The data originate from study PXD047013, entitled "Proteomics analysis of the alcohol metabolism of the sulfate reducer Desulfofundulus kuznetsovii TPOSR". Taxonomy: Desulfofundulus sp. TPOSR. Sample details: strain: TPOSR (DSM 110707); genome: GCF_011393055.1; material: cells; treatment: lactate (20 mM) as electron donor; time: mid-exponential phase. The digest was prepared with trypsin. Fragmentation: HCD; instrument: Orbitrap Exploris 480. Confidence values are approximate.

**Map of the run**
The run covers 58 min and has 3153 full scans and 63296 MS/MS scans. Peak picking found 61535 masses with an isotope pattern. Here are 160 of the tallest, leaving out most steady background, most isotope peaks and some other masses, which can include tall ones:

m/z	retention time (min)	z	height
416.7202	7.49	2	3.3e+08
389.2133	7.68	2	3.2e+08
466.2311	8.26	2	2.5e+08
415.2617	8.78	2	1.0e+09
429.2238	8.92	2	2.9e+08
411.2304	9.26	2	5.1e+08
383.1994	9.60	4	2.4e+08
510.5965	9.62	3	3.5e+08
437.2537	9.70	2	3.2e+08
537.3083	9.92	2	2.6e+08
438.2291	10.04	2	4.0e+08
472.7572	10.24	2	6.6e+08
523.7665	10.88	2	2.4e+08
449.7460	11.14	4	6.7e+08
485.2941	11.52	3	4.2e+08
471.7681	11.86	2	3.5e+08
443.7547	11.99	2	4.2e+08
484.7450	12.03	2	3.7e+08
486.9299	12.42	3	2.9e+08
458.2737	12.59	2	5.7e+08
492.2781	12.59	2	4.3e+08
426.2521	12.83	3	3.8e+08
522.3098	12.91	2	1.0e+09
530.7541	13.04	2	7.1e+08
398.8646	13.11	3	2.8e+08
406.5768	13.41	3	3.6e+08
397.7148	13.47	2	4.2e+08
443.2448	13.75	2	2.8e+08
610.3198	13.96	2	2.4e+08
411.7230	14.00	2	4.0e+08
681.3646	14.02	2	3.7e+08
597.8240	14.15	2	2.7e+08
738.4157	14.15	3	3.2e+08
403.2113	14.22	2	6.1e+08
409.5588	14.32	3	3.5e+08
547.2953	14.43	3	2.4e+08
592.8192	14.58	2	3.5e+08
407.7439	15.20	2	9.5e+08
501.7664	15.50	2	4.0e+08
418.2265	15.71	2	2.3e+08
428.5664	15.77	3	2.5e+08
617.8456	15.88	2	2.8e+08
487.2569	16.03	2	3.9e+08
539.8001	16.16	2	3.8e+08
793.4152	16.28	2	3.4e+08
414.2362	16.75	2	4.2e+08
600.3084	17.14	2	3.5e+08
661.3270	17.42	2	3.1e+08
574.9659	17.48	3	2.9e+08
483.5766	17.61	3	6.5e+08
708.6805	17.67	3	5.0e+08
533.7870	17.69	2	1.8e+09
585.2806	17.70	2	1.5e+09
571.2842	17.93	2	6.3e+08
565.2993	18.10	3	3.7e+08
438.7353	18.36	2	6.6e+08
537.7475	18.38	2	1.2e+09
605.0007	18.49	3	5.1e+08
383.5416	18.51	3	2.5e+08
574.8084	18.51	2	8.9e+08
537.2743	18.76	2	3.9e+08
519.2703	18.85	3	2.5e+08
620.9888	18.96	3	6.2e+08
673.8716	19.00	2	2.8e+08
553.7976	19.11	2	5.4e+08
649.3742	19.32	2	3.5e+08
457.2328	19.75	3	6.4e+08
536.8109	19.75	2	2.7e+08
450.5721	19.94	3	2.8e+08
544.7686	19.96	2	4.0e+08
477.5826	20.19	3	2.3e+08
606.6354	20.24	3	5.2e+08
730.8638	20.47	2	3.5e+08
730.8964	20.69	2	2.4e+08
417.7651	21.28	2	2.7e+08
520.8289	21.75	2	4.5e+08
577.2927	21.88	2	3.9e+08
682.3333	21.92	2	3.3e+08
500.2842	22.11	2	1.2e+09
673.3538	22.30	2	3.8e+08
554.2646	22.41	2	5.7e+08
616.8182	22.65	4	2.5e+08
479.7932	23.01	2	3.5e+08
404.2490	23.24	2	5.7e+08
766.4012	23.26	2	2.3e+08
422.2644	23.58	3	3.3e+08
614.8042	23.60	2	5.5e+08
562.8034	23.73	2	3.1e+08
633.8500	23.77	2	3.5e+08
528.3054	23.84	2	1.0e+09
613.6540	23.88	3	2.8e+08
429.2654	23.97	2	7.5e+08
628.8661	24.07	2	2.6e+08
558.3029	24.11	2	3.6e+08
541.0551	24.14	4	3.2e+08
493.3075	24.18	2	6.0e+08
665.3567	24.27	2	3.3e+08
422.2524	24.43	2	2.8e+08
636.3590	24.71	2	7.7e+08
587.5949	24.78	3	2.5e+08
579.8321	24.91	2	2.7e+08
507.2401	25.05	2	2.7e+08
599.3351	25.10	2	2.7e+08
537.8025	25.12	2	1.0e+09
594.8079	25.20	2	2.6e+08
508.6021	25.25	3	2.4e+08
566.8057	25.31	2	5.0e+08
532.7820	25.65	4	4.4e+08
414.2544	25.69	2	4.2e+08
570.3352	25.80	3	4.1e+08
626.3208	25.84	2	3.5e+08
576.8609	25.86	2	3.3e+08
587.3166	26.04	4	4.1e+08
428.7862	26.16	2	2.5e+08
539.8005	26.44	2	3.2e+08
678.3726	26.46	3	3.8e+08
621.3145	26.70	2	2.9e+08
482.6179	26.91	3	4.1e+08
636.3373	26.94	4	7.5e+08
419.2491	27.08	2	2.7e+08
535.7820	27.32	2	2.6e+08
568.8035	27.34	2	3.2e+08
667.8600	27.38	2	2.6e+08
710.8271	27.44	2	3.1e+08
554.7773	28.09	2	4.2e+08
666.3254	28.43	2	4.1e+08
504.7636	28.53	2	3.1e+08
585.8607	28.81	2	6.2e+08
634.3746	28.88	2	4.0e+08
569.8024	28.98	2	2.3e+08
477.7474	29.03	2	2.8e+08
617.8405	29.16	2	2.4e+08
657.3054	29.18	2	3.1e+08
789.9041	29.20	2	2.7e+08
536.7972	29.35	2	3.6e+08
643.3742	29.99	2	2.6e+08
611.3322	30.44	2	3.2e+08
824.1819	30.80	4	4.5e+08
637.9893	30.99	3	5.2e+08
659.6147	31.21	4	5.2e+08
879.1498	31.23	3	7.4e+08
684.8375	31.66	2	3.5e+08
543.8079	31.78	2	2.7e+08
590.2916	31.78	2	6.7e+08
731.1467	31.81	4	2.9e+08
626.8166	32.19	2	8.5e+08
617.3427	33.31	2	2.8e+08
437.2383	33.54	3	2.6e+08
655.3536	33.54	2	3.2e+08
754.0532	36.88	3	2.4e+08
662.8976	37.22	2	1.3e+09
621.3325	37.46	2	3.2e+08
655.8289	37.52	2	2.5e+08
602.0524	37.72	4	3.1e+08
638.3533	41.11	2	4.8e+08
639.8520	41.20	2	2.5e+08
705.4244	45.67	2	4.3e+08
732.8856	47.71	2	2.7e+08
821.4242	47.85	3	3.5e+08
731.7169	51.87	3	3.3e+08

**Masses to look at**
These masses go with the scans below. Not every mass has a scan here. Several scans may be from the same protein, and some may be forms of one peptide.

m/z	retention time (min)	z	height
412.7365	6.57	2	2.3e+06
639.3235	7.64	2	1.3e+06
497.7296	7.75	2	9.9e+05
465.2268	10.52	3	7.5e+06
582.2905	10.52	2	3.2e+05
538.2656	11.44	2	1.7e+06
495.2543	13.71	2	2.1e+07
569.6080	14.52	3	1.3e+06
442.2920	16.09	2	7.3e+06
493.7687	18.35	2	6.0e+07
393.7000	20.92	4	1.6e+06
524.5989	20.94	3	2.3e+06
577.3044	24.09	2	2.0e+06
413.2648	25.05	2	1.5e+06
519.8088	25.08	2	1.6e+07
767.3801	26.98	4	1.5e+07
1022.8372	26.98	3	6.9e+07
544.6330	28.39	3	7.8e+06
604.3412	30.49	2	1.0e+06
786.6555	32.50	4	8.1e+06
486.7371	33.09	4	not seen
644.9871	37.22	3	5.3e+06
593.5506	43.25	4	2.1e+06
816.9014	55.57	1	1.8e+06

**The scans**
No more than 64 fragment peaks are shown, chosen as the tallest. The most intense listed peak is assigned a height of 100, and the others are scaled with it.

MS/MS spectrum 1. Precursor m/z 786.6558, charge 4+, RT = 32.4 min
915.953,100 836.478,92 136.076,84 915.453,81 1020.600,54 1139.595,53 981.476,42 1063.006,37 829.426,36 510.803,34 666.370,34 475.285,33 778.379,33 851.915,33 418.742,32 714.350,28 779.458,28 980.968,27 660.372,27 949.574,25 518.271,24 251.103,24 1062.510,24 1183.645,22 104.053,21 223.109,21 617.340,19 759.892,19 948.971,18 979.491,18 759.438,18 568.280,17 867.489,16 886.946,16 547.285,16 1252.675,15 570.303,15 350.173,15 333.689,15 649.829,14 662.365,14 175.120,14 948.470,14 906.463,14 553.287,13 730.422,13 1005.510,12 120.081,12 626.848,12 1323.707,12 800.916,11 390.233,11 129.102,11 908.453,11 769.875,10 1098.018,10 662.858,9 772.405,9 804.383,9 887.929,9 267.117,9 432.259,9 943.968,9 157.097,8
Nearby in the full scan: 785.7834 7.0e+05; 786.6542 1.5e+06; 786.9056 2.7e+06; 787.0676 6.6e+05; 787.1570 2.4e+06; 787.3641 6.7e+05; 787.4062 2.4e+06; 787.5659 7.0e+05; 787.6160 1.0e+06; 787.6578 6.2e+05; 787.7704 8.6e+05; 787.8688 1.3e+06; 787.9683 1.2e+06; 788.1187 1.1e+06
Likeliest peptide: RANPNLIGIAYMGDGGGYAIGSQH[Oxidation]LVNAAAR, probability 99%
Identified fragments:
104.053	imm. M
136.076	imm. Y
175.120	y1
333.689	b6 2+
390.233	b7 2+
418.742	b8 2+
475.285	b9 2+
510.803	b10 2+
553.287	b5
570.303	y11 2+
626.848	y12 2+
662.365	y13 2+
666.370	b6
772.405	y15 2+
779.458	b7
800.916	y16 2+
829.426	y17 2+
836.478	b8
867.489	y8
886.946	y18 2+
915.453	y19 2+
915.953	y19 2+ isotope
980.968	y20 2+
981.476	y20 2+ isotope
1020.600	b10
1062.510	y21 2+
1063.006	y21 2+ isotope
1098.018	y22 2+
1139.595	y11
1252.675	y12
1323.707	y13

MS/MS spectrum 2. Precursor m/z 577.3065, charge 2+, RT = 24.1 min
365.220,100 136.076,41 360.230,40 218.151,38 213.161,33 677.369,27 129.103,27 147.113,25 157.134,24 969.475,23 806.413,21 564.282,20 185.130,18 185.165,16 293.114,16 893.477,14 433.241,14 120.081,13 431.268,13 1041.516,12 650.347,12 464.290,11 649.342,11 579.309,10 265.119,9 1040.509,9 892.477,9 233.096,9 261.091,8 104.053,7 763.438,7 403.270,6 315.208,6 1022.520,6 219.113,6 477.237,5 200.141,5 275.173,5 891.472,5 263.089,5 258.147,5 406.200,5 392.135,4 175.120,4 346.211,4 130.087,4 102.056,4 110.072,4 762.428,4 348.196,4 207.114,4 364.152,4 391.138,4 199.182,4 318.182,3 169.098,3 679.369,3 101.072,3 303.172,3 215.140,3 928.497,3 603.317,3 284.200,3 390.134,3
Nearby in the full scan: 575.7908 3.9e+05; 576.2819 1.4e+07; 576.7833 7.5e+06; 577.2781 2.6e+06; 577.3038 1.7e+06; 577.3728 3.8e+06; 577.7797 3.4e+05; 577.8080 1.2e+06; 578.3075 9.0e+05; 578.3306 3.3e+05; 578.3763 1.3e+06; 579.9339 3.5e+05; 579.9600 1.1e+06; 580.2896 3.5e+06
Likeliest peptide: LAYEIMSAQK, probability 90%
Identified fragments:
101.072	imm. Q
102.056	imm. E
104.053	imm. M
129.103	y1-H2O
130.087	y1-NH3
136.076	imm. Y
147.113	y1
157.134	a2
185.130	b2
258.147	y2-NH3
275.173	y2
346.211	y3
348.196	b3
364.152	internal AYE
406.200	internal YEI
433.241	y4
477.237	b4
564.282	y5
677.369	y6
806.413	y7
969.475	y8
1040.509	y9
1041.516	y9 isotope

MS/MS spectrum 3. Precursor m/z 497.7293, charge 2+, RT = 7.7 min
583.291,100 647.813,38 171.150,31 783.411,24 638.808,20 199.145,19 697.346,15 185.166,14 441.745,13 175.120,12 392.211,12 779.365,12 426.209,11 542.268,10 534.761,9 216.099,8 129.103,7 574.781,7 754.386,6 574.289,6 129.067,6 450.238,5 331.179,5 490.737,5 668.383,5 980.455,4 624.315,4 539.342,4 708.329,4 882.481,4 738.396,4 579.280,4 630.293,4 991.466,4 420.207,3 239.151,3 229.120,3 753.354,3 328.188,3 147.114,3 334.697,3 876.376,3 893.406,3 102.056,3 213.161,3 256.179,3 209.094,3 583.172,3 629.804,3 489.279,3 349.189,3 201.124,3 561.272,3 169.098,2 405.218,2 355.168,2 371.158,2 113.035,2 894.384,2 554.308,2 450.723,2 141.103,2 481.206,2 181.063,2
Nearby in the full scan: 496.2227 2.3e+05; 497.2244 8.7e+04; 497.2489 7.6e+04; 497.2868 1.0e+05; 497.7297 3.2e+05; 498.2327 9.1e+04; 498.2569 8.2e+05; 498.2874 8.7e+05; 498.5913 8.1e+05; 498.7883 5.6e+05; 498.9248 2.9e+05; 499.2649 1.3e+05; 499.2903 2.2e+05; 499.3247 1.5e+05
Likeliest peptide: TNAEETW[Oxidation]K, probability 40%
Identified fragments:
102.056	imm. E
129.103	y1-H2O
147.114	y1
216.099	b2
331.179	y2-H2O
349.189	y2
450.238	y3
561.272	y4-H2O
579.280	y4
708.329	y5
779.365	y6
876.376	y7-NH3
893.406	y7

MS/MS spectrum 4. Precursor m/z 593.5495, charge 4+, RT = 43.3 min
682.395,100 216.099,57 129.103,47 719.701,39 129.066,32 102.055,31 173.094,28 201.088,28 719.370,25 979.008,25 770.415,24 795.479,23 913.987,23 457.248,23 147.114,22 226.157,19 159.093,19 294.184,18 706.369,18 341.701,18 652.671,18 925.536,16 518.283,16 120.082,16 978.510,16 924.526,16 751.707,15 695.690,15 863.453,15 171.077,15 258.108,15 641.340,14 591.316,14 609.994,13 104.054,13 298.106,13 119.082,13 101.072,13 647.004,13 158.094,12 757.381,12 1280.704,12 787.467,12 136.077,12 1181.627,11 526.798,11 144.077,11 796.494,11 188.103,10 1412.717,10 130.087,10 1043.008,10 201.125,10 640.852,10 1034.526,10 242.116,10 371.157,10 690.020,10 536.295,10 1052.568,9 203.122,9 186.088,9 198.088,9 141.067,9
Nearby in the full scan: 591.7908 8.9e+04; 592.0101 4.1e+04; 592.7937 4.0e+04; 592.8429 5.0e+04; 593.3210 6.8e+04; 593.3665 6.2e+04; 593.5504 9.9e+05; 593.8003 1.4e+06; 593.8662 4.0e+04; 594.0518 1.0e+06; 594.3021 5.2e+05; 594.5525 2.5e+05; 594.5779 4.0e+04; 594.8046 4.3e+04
Likeliest peptide: TNAEETWKMVEQELPKYFK, probability 99%
Identified fragments:
101.072	imm. Q
102.055	imm. E
104.054	imm. M
120.082	imm. F
129.103	y1-H2O
130.087	y1-NH3
136.077	imm. Y
147.114	y1
158.094	internal NA-CO
159.093	imm. W
173.094	internal AE-CO
186.088	internal NA
188.103	a2
198.088	b2-H2O
201.088	internal AE
216.099	b2
226.157	internal PK
258.108	internal EQ
294.184	y2
341.701	y5 2+
457.248	y3
518.283	y8-NH3 2+
526.798	y8 2+
591.316	y9 2+
640.852	y10 2+
652.671	y15 3+
682.395	y5
695.690	y16 3+
706.369	y11 2+
719.370	y17 3+
719.701	y17 3+ isotope
757.381	y18 3+
770.415	y12 2+
795.479	y6
863.453	y13 2+
913.987	y14 2+
924.526	y7
925.536	y7 isotope
978.510	y15 2+
979.008	y15 2+ isotope
1034.526	y16-NH3 2+
1052.568	y8
1181.627	y9
1280.704	y10

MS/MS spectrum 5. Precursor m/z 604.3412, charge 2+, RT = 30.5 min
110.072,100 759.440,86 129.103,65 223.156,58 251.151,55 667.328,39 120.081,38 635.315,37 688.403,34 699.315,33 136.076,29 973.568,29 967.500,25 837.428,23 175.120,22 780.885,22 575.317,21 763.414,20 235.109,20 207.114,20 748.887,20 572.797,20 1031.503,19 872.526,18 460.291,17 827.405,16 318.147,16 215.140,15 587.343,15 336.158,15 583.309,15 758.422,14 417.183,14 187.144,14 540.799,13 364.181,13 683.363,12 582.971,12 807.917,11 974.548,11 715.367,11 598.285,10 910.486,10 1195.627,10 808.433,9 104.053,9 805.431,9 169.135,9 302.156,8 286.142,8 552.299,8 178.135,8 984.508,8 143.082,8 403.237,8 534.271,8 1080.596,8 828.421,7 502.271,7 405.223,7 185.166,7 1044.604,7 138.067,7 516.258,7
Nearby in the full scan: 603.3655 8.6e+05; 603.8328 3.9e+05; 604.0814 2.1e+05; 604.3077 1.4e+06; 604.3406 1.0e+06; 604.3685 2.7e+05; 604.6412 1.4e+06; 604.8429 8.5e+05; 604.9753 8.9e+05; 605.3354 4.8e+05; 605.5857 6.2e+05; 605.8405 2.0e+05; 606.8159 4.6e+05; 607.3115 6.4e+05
Likeliest peptide: YATIAIDIATR, probability 99%
Identified fragments:
136.076	imm. Y
175.120	y1
207.114	a2
235.109	b2
318.147	b3-H2O
336.158	b3
460.291	y4
502.271	b5-H2O
575.317	y5
688.403	y6
759.440	y7
872.526	y8
973.568	y9
1044.604	y10
Probable co-eluting peptide: HLMGIDLGFKTEM[Oxidation]FR/3 at m/z 604.31, with b2 251.151, b5 552.299, b6 667.328, y5 699.315, b8 837.428, b9 984.508, y8 1031.503

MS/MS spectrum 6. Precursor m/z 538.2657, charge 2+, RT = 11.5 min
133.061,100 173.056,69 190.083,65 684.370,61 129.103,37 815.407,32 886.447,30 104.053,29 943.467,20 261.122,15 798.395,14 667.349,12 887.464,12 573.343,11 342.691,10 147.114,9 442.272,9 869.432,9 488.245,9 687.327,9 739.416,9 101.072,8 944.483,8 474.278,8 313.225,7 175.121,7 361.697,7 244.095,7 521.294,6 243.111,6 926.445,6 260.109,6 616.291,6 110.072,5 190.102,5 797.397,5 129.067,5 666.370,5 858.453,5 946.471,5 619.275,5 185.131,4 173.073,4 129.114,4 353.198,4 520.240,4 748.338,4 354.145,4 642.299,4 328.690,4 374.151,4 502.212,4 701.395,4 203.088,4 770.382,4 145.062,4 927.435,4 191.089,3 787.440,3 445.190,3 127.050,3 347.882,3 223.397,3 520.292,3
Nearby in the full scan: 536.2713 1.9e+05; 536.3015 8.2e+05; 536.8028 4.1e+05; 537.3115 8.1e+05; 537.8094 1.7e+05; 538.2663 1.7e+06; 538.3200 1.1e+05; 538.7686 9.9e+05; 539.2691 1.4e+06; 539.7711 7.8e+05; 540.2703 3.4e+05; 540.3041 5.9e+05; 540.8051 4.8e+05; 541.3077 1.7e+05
Likeliest peptide: KALENQMAGN, probability 99%
Identified fragments:
101.072	imm. Q
104.053	imm. M
129.067	internal AG
133.061	y1
173.056	y2-NH3
185.131	internal AL
190.083	y2
203.088	internal MA
243.111	y3-H2O
244.095	y3-NH3
260.109	internal QM
261.122	y3
313.225	b3
342.691	b6 2+
374.151	y4-H2O
442.272	b4
445.190	internal NQMA
666.370	b6-H2O
667.349	b6-NH3
684.370	b6
797.397	b7-H2O
798.395	b7-NH3
815.407	b7
858.453	a8
869.432	b8-NH3
886.447	b8
926.445	b9-NH3
943.467	b9

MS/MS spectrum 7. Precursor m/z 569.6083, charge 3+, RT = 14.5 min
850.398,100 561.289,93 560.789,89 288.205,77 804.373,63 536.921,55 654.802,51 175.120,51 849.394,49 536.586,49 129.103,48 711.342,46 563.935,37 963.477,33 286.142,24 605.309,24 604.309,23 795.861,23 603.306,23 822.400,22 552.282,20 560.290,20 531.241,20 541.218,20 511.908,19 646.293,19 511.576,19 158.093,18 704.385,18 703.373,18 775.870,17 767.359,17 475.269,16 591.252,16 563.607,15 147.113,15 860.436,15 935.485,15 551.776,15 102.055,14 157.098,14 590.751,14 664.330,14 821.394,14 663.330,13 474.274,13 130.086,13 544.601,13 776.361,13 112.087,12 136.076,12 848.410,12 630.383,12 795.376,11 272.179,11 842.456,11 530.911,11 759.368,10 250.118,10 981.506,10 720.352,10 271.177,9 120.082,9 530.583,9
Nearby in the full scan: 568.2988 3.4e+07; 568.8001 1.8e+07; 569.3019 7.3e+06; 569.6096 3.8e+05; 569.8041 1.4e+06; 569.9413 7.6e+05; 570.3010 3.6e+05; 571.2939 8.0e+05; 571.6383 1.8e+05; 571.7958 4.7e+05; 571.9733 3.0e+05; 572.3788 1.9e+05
Likeliest peptide: VGEIKVPGGQKEGEANG and a calcium ion in place of two protons (+37.947 Da), position not fixed by the fragments, probability 40%
Identified fragments:
102.055	imm. E
129.103	a2
157.098	b2
286.142	b3
474.274	b10-H2O 2+
536.586	y16 3+
536.921	y16 3+ isotope
541.218	y11 2+
563.607	parent-H2O 3+
563.935	parent-NH3 3+
590.751	y12 2+
591.252	y12 2+ isotope
646.293	y13-NH3 2+
654.802	y13 2+
711.342	y14 2+
759.368	b15 2+
767.359	y15-NH3 2+
775.870	y15 2+
795.376	y16-H2O 2+
795.861	y16-NH3 2+
804.373	y16 2+

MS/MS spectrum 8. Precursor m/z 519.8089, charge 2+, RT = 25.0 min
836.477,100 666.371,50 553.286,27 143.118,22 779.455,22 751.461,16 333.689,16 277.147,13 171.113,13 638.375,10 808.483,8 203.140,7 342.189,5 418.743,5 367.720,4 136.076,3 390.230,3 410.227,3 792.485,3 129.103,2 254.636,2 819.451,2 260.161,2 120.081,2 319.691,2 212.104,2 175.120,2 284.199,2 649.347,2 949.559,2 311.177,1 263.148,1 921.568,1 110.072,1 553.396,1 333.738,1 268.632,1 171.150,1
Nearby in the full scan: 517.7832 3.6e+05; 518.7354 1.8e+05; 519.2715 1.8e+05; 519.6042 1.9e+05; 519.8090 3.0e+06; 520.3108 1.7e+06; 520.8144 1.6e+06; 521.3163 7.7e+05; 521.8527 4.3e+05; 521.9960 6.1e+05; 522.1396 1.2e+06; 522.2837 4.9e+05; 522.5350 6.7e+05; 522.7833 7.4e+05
Against scan 1, this peptide measures about 2104.99 Da lighter. Recurring here: that scan's b5, b6, b6 2+, b7, b7 2+, b8 and b8 2+.
Likeliest peptide: RANPNLIGIA, probability 99%
Identified fragments:
143.118	internal IG-CO
171.113	internal IG
203.140	y2
212.104	internal NP
260.161	y3
268.632	b5-NH3 2+
277.147	b5 2+
284.199	internal LIG
333.689	b6 2+
342.189	b3
390.230	b7 2+
410.227	b8-NH3 2+
418.743	b8 2+
553.286	b5
638.375	a6
649.347	b6-NH3
666.371	b6
751.461	a7
779.455	b7
808.483	a8
819.451	b8-NH3
836.477	b8
921.568	a9
949.559	b9

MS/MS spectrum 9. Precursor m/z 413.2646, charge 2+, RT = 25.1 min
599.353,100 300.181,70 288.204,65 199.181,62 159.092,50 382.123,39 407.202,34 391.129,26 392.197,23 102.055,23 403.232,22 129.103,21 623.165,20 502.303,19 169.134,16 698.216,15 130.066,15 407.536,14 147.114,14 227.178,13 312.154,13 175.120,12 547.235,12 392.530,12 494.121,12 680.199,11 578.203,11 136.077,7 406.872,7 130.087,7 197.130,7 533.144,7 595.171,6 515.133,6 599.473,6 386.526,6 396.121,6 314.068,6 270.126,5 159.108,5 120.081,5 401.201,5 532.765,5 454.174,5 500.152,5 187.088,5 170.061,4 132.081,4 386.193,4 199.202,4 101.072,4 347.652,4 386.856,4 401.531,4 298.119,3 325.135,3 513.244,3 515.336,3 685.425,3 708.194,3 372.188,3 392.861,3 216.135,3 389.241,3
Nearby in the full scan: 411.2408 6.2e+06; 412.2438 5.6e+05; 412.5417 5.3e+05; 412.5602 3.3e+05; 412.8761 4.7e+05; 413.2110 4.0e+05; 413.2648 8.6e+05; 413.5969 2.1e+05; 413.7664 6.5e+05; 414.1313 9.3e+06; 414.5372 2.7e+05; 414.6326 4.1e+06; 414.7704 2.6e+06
Likeliest peptide: LIPVDIR, probability 80%
Identified fragments:
175.120	y1
199.181	a2
227.178	b2
288.204	y2
300.181	y5 2+
403.232	y3
502.303	y4
599.353	y5

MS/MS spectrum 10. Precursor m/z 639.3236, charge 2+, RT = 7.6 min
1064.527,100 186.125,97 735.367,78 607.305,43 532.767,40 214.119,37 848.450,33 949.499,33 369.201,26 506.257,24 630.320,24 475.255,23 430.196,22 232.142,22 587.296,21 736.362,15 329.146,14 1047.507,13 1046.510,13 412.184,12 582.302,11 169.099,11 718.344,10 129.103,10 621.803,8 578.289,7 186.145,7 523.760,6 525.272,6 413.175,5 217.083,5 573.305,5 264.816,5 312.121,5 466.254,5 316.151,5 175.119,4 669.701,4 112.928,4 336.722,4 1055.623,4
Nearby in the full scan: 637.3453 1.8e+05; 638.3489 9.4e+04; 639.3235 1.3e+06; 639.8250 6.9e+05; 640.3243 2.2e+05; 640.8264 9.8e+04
Likeliest peptide: NVDTIQTHHGR, probability 99%
Identified fragments:
175.119	y1
186.125	a2
214.119	b2
217.083	internal DT
232.142	y2
312.121	b3-NH3
316.151	internal VDT
329.146	b3
369.201	y3
412.184	b4-H2O
430.196	b4
475.255	y8 2+
506.257	y4
523.760	b9 2+
525.272	b5-H2O
532.767	y9 2+
582.302	y10 2+
607.305	y5
630.320	parent-H2O 2+
718.344	y6-NH3
735.367	y6
848.450	y7
949.499	y8
1046.510	b9
1047.507	y9-NH3
1064.527	y9

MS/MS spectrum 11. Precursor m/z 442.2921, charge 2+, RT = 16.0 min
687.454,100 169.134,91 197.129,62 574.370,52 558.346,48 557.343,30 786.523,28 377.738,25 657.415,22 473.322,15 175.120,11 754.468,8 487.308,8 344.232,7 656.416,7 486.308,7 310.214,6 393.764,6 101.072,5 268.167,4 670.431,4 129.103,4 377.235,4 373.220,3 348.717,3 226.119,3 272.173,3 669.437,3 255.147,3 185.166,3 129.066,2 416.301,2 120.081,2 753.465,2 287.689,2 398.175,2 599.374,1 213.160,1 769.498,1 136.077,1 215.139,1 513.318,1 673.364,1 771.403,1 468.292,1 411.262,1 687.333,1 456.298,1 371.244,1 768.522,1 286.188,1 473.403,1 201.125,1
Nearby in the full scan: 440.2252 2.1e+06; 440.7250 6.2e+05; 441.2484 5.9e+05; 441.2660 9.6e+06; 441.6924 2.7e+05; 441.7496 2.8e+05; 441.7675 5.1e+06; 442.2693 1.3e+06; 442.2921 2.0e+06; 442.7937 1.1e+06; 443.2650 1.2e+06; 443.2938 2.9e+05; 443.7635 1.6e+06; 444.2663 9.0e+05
Likeliest peptide: PVITGLKR, probability 99%
Identified fragments:
169.134	a2
175.120	y1
185.166	internal VI-CO
197.129	b2
213.160	internal VI
215.139	internal IT
286.188	y2-NH3
287.689	y5 2+
310.214	b3
344.232	y6 2+
393.764	y7 2+
411.262	b4
416.301	y3
456.298	y4-NH3
473.322	y4
557.343	y5-NH3
574.370	y5
670.431	y6-NH3
687.454	y6
769.498	y7-NH3
786.523	y7

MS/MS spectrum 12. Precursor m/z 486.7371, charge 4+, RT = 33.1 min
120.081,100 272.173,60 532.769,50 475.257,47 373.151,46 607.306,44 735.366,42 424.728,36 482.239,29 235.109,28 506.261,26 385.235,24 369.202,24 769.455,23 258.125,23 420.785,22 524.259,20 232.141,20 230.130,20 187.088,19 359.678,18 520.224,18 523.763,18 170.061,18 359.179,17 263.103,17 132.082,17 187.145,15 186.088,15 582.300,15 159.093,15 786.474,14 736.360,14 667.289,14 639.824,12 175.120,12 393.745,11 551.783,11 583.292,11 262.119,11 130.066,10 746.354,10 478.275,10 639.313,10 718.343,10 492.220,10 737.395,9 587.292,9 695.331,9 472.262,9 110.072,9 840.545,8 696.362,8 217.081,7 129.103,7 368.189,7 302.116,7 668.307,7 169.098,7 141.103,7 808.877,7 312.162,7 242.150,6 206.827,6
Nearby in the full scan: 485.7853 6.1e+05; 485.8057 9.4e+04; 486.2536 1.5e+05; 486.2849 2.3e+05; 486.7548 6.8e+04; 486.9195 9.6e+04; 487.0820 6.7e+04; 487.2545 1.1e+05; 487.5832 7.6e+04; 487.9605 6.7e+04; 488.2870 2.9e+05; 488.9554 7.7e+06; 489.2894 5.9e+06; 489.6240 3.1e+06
Against scan 10, this peptide measures about 666.29 Da heavier. Shared peaks include that scan's y2, y3, y4, y5, y6, y8 2+, y9 2+ and y10 2+.
Likeliest peptide: AWDFFNVDTIQTHHGR, probability 99%
Identified fragments:
110.072	imm. H
120.081	imm. F
159.093	imm. W
175.120	y1
217.081	internal DT
230.130	a2
232.141	y2
235.109	internal DF-CO
242.150	internal IQ
258.125	b2
262.119	internal FN
263.103	internal DF
302.116	internal WD
359.179	y6-H2O 2+
359.678	y6-NH3 2+
368.189	y6 2+
369.202	y3
373.151	b3
424.728	y7 2+
475.257	y8 2+
482.239	parent-H2O 4+
506.261	y4
520.224	b4
523.763	y9-H2O 2+
524.259	y9-NH3 2+
532.769	y9 2+
582.300	y10 2+
607.306	y5
639.313	y11 2+
667.289	b5
718.343	y6-NH3
735.366	y6

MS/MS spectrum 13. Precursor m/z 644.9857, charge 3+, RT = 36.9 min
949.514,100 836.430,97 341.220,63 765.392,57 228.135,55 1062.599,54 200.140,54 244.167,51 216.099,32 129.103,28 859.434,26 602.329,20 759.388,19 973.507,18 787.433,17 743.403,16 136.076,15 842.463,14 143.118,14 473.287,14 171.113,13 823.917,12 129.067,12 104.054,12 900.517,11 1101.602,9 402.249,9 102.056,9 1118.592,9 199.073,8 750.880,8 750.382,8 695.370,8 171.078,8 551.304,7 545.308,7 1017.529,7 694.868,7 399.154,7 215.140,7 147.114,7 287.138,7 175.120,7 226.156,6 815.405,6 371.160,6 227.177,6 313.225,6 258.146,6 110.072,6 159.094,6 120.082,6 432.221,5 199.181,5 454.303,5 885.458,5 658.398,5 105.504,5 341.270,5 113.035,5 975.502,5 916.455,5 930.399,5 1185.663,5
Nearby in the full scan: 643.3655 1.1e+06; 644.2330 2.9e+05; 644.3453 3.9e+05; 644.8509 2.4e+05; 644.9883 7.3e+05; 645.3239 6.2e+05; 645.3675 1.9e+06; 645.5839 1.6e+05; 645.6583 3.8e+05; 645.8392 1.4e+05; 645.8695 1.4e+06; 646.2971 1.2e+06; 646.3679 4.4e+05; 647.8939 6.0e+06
Against scan 4, this peptide measures about 438.23 Da lighter. Recurring here: that scan's b2 and y1. Shifted by that mass, divided by the ion's charge: that scan's y5 to 244.167 (y2 here), y9 to 743.403 (y6 here), y10 to 842.463 (y7 here), y12 2+ to 551.304 (y9 2+ here), y14 2+ to 694.868 (y11 2+ here).
Likeliest peptide: TNAEETWKMVEQELPK, probability 99%
Identified fragments:
102.056	imm. E
104.054	imm. M
129.103	y1-H2O
147.114	y1
159.094	imm. W
199.073	b2-NH3
216.099	b2
226.156	y2-H2O
244.167	y2
287.138	b3
399.154	b4-NH3
551.304	y9 2+
694.868	y11 2+
695.370	y11 2+ isotope
743.403	y6
750.382	y12-H2O 2+
750.880	y12-NH3 2+
759.388	y12 2+
815.405	y13-NH3 2+
823.917	y13 2+
842.463	y7
859.434	y14 2+
916.455	y15 2+
973.507	y8
1101.602	y9
Probable co-eluting peptide: NLLLAYEAGLGR/2 at m/z 645.37, with y1 175.120, b2 228.135, b3 341.220, y4 402.249, b4 454.303, y5 473.287, y6 602.329, y7 765.392, y8 836.430, y9 949.514, y10 1062.599

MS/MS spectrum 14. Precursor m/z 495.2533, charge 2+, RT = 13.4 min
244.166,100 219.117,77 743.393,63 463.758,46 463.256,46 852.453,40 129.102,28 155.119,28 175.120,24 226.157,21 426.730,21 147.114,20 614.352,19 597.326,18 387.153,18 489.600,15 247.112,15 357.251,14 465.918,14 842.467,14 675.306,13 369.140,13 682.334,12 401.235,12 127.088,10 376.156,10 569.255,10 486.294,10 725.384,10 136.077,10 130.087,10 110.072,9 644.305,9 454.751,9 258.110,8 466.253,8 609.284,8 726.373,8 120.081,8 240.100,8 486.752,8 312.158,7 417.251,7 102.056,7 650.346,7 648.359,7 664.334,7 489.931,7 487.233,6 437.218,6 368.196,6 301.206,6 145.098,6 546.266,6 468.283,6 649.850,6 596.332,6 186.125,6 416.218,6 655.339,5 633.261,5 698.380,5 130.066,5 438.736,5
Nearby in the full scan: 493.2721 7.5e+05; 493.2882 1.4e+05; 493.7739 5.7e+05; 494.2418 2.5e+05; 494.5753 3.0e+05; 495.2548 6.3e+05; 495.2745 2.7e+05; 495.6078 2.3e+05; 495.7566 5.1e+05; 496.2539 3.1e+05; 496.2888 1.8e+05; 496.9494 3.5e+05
Relative to scan 13, this peptide measures about 943.44 Da lighter. Shared peaks include scan 13's y1, y2, y6 and y7.
Likeliest peptide: M[Oxidation]VEQELPK, probability 99%
Identified fragments:
102.056	imm. E
129.102	y1-H2O
130.087	y1-NH3
147.114	y1
219.117	a2
226.157	y2-H2O
240.100	internal EQ-H2O
244.166	y2
247.112	b2
258.110	internal EQ
312.158	b3-CH4SO
357.251	y3
369.140	internal EQE-H2O
376.156	b3
387.153	internal EQE
463.256	parent-CH4SO 2+
463.758	parent-CH4SO 2+ isotope
468.283	y4-H2O
486.294	y4
597.326	y5-NH3
614.352	y5
633.261	b5
725.384	y6-H2O
726.373	y6-NH3
743.393	y6
842.467	y7

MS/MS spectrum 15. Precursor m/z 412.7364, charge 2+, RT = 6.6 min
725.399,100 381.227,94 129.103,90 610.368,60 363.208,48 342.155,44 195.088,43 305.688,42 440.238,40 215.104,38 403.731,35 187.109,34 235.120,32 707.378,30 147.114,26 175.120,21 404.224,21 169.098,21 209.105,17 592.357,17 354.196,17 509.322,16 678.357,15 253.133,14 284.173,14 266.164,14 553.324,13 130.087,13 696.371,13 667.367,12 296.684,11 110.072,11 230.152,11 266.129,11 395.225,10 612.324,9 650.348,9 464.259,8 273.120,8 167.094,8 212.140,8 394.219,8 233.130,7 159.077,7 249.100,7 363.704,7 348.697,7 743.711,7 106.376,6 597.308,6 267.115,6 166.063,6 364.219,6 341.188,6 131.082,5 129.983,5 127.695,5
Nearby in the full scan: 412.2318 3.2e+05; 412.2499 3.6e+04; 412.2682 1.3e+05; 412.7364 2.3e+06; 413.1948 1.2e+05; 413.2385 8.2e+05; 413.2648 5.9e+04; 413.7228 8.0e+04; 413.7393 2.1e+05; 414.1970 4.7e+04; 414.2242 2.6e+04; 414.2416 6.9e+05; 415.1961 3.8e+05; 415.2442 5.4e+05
Likeliest peptide: VDTKPHK, probability 99%
Identified fragments:
110.072	imm. H
129.103	y1-H2O
130.087	y1-NH3
147.114	y1
187.109	a2
212.140	internal TK-H2O
215.104	b2
230.152	internal TK
235.120	internal PH
266.164	y2-H2O
284.173	y2
296.684	y5-H2O 2+
305.688	y5 2+
354.196	y6-H2O 2+
381.227	y3
403.731	parent-H2O 2+
404.224	parent-NH3 2+
509.322	y4
592.357	y5-H2O
610.368	y5
678.357	b6
725.399	y6

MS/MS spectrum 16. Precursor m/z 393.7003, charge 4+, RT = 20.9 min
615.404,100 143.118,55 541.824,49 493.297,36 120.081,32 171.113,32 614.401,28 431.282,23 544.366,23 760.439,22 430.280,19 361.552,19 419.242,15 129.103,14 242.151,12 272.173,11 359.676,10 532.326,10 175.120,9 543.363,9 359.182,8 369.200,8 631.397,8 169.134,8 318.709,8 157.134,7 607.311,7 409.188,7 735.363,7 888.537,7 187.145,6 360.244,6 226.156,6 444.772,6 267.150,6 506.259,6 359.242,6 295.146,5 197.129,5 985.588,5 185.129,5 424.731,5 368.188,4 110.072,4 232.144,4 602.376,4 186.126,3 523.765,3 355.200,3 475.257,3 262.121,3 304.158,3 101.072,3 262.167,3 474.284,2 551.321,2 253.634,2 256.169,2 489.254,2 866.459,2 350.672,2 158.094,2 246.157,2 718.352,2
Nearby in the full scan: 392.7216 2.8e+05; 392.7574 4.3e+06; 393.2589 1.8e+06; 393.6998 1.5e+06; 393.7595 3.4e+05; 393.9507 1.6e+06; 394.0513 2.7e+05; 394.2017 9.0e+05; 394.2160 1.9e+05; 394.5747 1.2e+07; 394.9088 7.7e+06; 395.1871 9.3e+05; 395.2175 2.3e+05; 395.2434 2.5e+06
Relative to scan 10, the neutral mass is about 294.14 Da heavier. The peaks in common include that scan's y1, y2, y3, y4, y5, y6 and y8 2+.
Likeliest peptide: FFNVDTIQTHHGR, probability 99%
Identified fragments:
101.072	imm. Q
110.072	imm. H
120.081	imm. F
158.094	y1-NH3
175.120	y1
232.144	y2
253.634	y4 2+
267.150	a2
295.146	b2
304.158	y5 2+
359.182	y6-H2O 2+
359.676	y6-NH3 2+
368.188	y6 2+
369.200	y3
409.188	b3
424.731	y7 2+
475.257	y8 2+
506.259	y4
523.765	y9-H2O 2+
607.311	y5
718.352	y6-NH3
735.363	y6

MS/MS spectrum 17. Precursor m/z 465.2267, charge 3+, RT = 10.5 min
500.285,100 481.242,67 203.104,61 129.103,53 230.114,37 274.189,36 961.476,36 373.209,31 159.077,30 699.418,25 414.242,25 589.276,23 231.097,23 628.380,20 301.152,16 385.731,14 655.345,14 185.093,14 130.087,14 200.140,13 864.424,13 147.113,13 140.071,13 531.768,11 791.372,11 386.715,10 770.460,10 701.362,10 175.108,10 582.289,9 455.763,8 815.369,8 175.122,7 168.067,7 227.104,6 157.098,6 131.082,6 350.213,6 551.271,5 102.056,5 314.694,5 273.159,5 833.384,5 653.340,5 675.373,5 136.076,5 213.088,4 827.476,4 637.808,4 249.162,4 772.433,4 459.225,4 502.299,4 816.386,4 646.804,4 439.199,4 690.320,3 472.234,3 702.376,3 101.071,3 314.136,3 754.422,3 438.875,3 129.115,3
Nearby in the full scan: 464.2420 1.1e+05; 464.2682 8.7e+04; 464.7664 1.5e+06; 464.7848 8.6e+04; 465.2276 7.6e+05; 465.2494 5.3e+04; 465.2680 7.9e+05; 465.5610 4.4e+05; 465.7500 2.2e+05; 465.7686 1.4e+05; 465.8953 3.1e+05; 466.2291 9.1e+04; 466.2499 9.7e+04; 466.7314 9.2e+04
Likeliest peptide: TETTPYGRDPEK, probability 99%
Identified fragments:
102.056	imm. E
129.103	y1-H2O
129.115	imm. R
130.087	y1-NH3
136.076	imm. Y
147.113	y1
203.104	a2
213.088	b2-H2O
231.097	b2
314.136	b3-H2O
373.209	y3
459.225	parent-H2O 3+
472.234	y8-H2O 2+
481.242	y8 2+
531.768	y9 2+
582.289	y10 2+
589.276	internal PYGRD
637.808	y11-H2O 2+
701.362	y6
864.424	y7
961.476	y8

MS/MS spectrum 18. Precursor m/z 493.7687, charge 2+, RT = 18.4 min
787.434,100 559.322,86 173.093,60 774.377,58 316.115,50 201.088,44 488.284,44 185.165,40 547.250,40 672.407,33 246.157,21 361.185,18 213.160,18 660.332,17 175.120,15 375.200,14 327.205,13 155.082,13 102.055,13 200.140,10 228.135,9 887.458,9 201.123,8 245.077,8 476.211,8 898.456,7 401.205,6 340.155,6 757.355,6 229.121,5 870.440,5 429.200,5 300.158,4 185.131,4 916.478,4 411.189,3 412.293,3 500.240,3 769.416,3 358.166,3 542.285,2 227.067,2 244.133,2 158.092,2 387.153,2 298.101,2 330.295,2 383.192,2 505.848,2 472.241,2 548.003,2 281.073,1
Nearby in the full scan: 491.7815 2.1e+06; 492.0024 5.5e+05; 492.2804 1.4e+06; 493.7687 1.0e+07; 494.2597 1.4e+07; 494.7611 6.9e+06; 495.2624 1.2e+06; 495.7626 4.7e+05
Likeliest peptide: AENLALEAR, probability 99%
Identified fragments:
102.055	imm. E
158.092	y1-NH3
173.093	a2
175.120	y1
185.131	internal LA
200.140	internal NL-CO
201.088	b2
228.135	internal NL
246.157	y2
375.200	y3
411.189	b4-NH3
488.284	y4
559.322	y5
672.407	y6
769.416	y7-NH3

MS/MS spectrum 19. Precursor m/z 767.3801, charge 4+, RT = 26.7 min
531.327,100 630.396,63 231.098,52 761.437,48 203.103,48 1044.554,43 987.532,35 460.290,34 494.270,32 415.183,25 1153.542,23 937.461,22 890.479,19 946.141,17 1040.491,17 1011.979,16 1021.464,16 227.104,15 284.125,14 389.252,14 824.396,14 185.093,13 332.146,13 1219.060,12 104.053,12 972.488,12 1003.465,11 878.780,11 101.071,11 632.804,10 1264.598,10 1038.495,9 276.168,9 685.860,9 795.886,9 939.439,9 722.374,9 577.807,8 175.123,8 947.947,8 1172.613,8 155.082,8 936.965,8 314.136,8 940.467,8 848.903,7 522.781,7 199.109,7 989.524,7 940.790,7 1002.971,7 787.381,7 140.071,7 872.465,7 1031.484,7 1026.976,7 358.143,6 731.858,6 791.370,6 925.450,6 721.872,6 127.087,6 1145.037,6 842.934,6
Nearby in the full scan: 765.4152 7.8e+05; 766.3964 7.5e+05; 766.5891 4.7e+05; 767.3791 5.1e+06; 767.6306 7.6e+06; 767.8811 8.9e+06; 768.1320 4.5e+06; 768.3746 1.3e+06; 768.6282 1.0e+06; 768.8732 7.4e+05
Likeliest peptide: TETTPYGRDPEKTGYPTQGPEMVAAITR, probability 99%
Identified fragments:
101.071	imm. Q
104.053	imm. M
127.087	internal GP-CO
155.082	internal GP
199.109	internal TP
203.103	a2
227.104	internal PE
231.098	b2
276.168	y2
284.125	internal GPE
314.136	b3-H2O
332.146	b3
358.143	internal PEM
389.252	y3
415.183	b4-H2O
460.290	y4
494.270	y9 2+
522.781	y10 2+
531.327	y5
577.807	y11-H2O 2+
630.396	y6
685.860	y13 2+
761.437	y7
848.903	b15 2+
872.465	y8-H2O
878.780	y24 3+
890.479	y8
939.439	b17-NH3 2+
946.141	y26 3+
947.947	b17 2+
987.532	y9
1002.971	b18-H2O 2+
1003.465	b18-H2O 2+ isotope
1011.979	b18 2+
1021.464	b9
1031.484	b19-H2O 2+
1040.491	b19 2+
1044.554	y10
1153.542	b21 2+
1172.613	y11
1219.060	b22 2+

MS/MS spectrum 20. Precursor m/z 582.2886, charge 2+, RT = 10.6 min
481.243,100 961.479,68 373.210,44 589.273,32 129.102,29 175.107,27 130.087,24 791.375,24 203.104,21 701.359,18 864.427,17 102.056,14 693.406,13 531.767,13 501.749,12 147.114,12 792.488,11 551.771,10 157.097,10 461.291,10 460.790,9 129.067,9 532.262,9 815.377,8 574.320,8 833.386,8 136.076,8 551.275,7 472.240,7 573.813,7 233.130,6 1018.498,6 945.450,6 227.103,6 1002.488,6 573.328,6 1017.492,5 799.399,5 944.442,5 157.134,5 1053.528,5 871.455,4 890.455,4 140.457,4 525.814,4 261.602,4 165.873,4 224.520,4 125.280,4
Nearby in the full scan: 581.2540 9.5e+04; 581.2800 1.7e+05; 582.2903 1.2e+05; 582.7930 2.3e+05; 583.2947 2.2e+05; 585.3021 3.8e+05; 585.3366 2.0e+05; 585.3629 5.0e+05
Relative to scan 17, this peptide measures about 230.10 Da lighter. The two peak together, so the shorter may have broken off the longer in the ion source. The peaks in common include scan 17's y1, y3, y6, y7, y8, y8 2+ and y9 2+.
Likeliest peptide: TTPYGRDPEK, probability 99%
Identified fragments:
102.056	imm. E
129.102	y1-H2O
130.087	y1-NH3
136.076	imm. Y
147.114	y1
175.107	a2
203.104	b2
227.103	internal PE
373.210	y3
472.240	y8-H2O 2+
481.243	y8 2+
531.767	y9 2+
589.273	internal PYGRD
701.359	y6
791.375	b7
864.427	y7
944.442	y8-NH3
945.450	y8-NH3 isotope
961.479	y8

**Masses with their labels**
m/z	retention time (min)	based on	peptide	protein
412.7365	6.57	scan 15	VDTKPHK	2-oxoglutarate ferredoxin oxidoreductase subunit beta (A0A1M6HU90)
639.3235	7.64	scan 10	NVDTIQTHHGR	2-oxoglutarate ferredoxin oxidoreductase subunit beta (A0A1M6HU90)
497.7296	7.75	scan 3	TNAEETW[Oxidation]K (only a guess)	2-oxoglutarate ferredoxin oxidoreductase subunit beta (A0A1M6HU90), if the peptide is right
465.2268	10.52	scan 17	TETTPYGRDPEK	2-oxoglutarate ferredoxin oxidoreductase subunit beta (A0A1M6HU90)
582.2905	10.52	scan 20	TTPYGRDPEK	2-oxoglutarate ferredoxin oxidoreductase subunit beta (A0A1M6HU90)
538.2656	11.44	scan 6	KALENQMAGN	2-oxoglutarate ferredoxin oxidoreductase subunit beta (A0A1M6HU90)
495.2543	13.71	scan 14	M[Oxidation]VEQELPK	2-oxoglutarate ferredoxin oxidoreductase subunit beta (A0A1M6HU90)
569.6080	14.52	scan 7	VGEIKVPGGQKEGEANG, carrying a calcium ion in place of two protons (+37.947 Da) at an undetermined site (only a guess)	2-oxoglutarate ferredoxin oxidoreductase subunit beta (A0A1M6HU90), if the peptide is right
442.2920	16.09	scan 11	PVITGLKR	2-oxoglutarate ferredoxin oxidoreductase subunit beta (A0A1M6HU90)
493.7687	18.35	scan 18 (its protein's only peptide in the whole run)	AENLALEAR	C_GCAxxG_C_C family protein (A0A6N7IQ42) (rests on one peptide)
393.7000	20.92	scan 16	FFNVDTIQTHHGR	2-oxoglutarate ferredoxin oxidoreductase subunit beta (A0A1M6HU90)
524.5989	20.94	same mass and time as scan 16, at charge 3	FFNVDTIQTHHGR	2-oxoglutarate ferredoxin oxidoreductase subunit beta (A0A1M6HU90)
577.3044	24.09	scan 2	LAYEIMSAQK	Transcriptional regulator containing PAS, AAA-type ATPase, and DNA-binding Fis domains (A0A1M6AD35)
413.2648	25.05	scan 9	LIPVDIR (uncertain)	Transcriptional regulator containing PAS, AAA-type ATPase, and DNA-binding Fis domains (A0A1M6AD35), if the peptide is right
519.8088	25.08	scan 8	RANPNLIGIA	2-oxoglutarate ferredoxin oxidoreductase subunit beta (A0A1M6HU90)
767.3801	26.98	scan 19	TETTPYGRDPEKTGYPTQGPEMVAAITR	2-oxoglutarate ferredoxin oxidoreductase subunit beta (A0A1M6HU90)
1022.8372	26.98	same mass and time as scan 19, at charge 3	TETTPYGRDPEKTGYPTQGPEMVAAITR	2-oxoglutarate ferredoxin oxidoreductase subunit beta (A0A1M6HU90)
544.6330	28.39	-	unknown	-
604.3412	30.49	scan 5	YATIAIDIATR	Regulatory protein, gntR family (A0A1M6KF79)
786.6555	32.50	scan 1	RANPNLIGIAYMGDGGGYAIGSQH[Oxidation]LVNAAAR	2-oxoglutarate ferredoxin oxidoreductase subunit beta (A0A1M6HU90)
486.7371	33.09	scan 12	AWDFFNVDTIQTHHGR	2-oxoglutarate ferredoxin oxidoreductase subunit beta (A0A1M6HU90)
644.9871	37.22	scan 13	TNAEETWKMVEQELPK	2-oxoglutarate ferredoxin oxidoreductase subunit beta (A0A1M6HU90)
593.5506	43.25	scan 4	TNAEETWKMVEQELPKYFK	2-oxoglutarate ferredoxin oxidoreductase subunit beta (A0A1M6HU90)
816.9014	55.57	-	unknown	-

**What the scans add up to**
- Scans 1, 4, 6, 8, 10, 11, 12, 13, 14, 15, 16, 17, 19 and 20: 14 peptides of 2-oxoglutarate ferredoxin oxidoreductase subunit beta (SAMN02745219_02101, A0A1M6HU90, Desulfofundulus thermosubterraneus). These scans cover residues 13-19, 58-73, 76-113, 144-171, 193-202 and 219-237 of its 254 residues. Scans 3 and 7 may belong here too.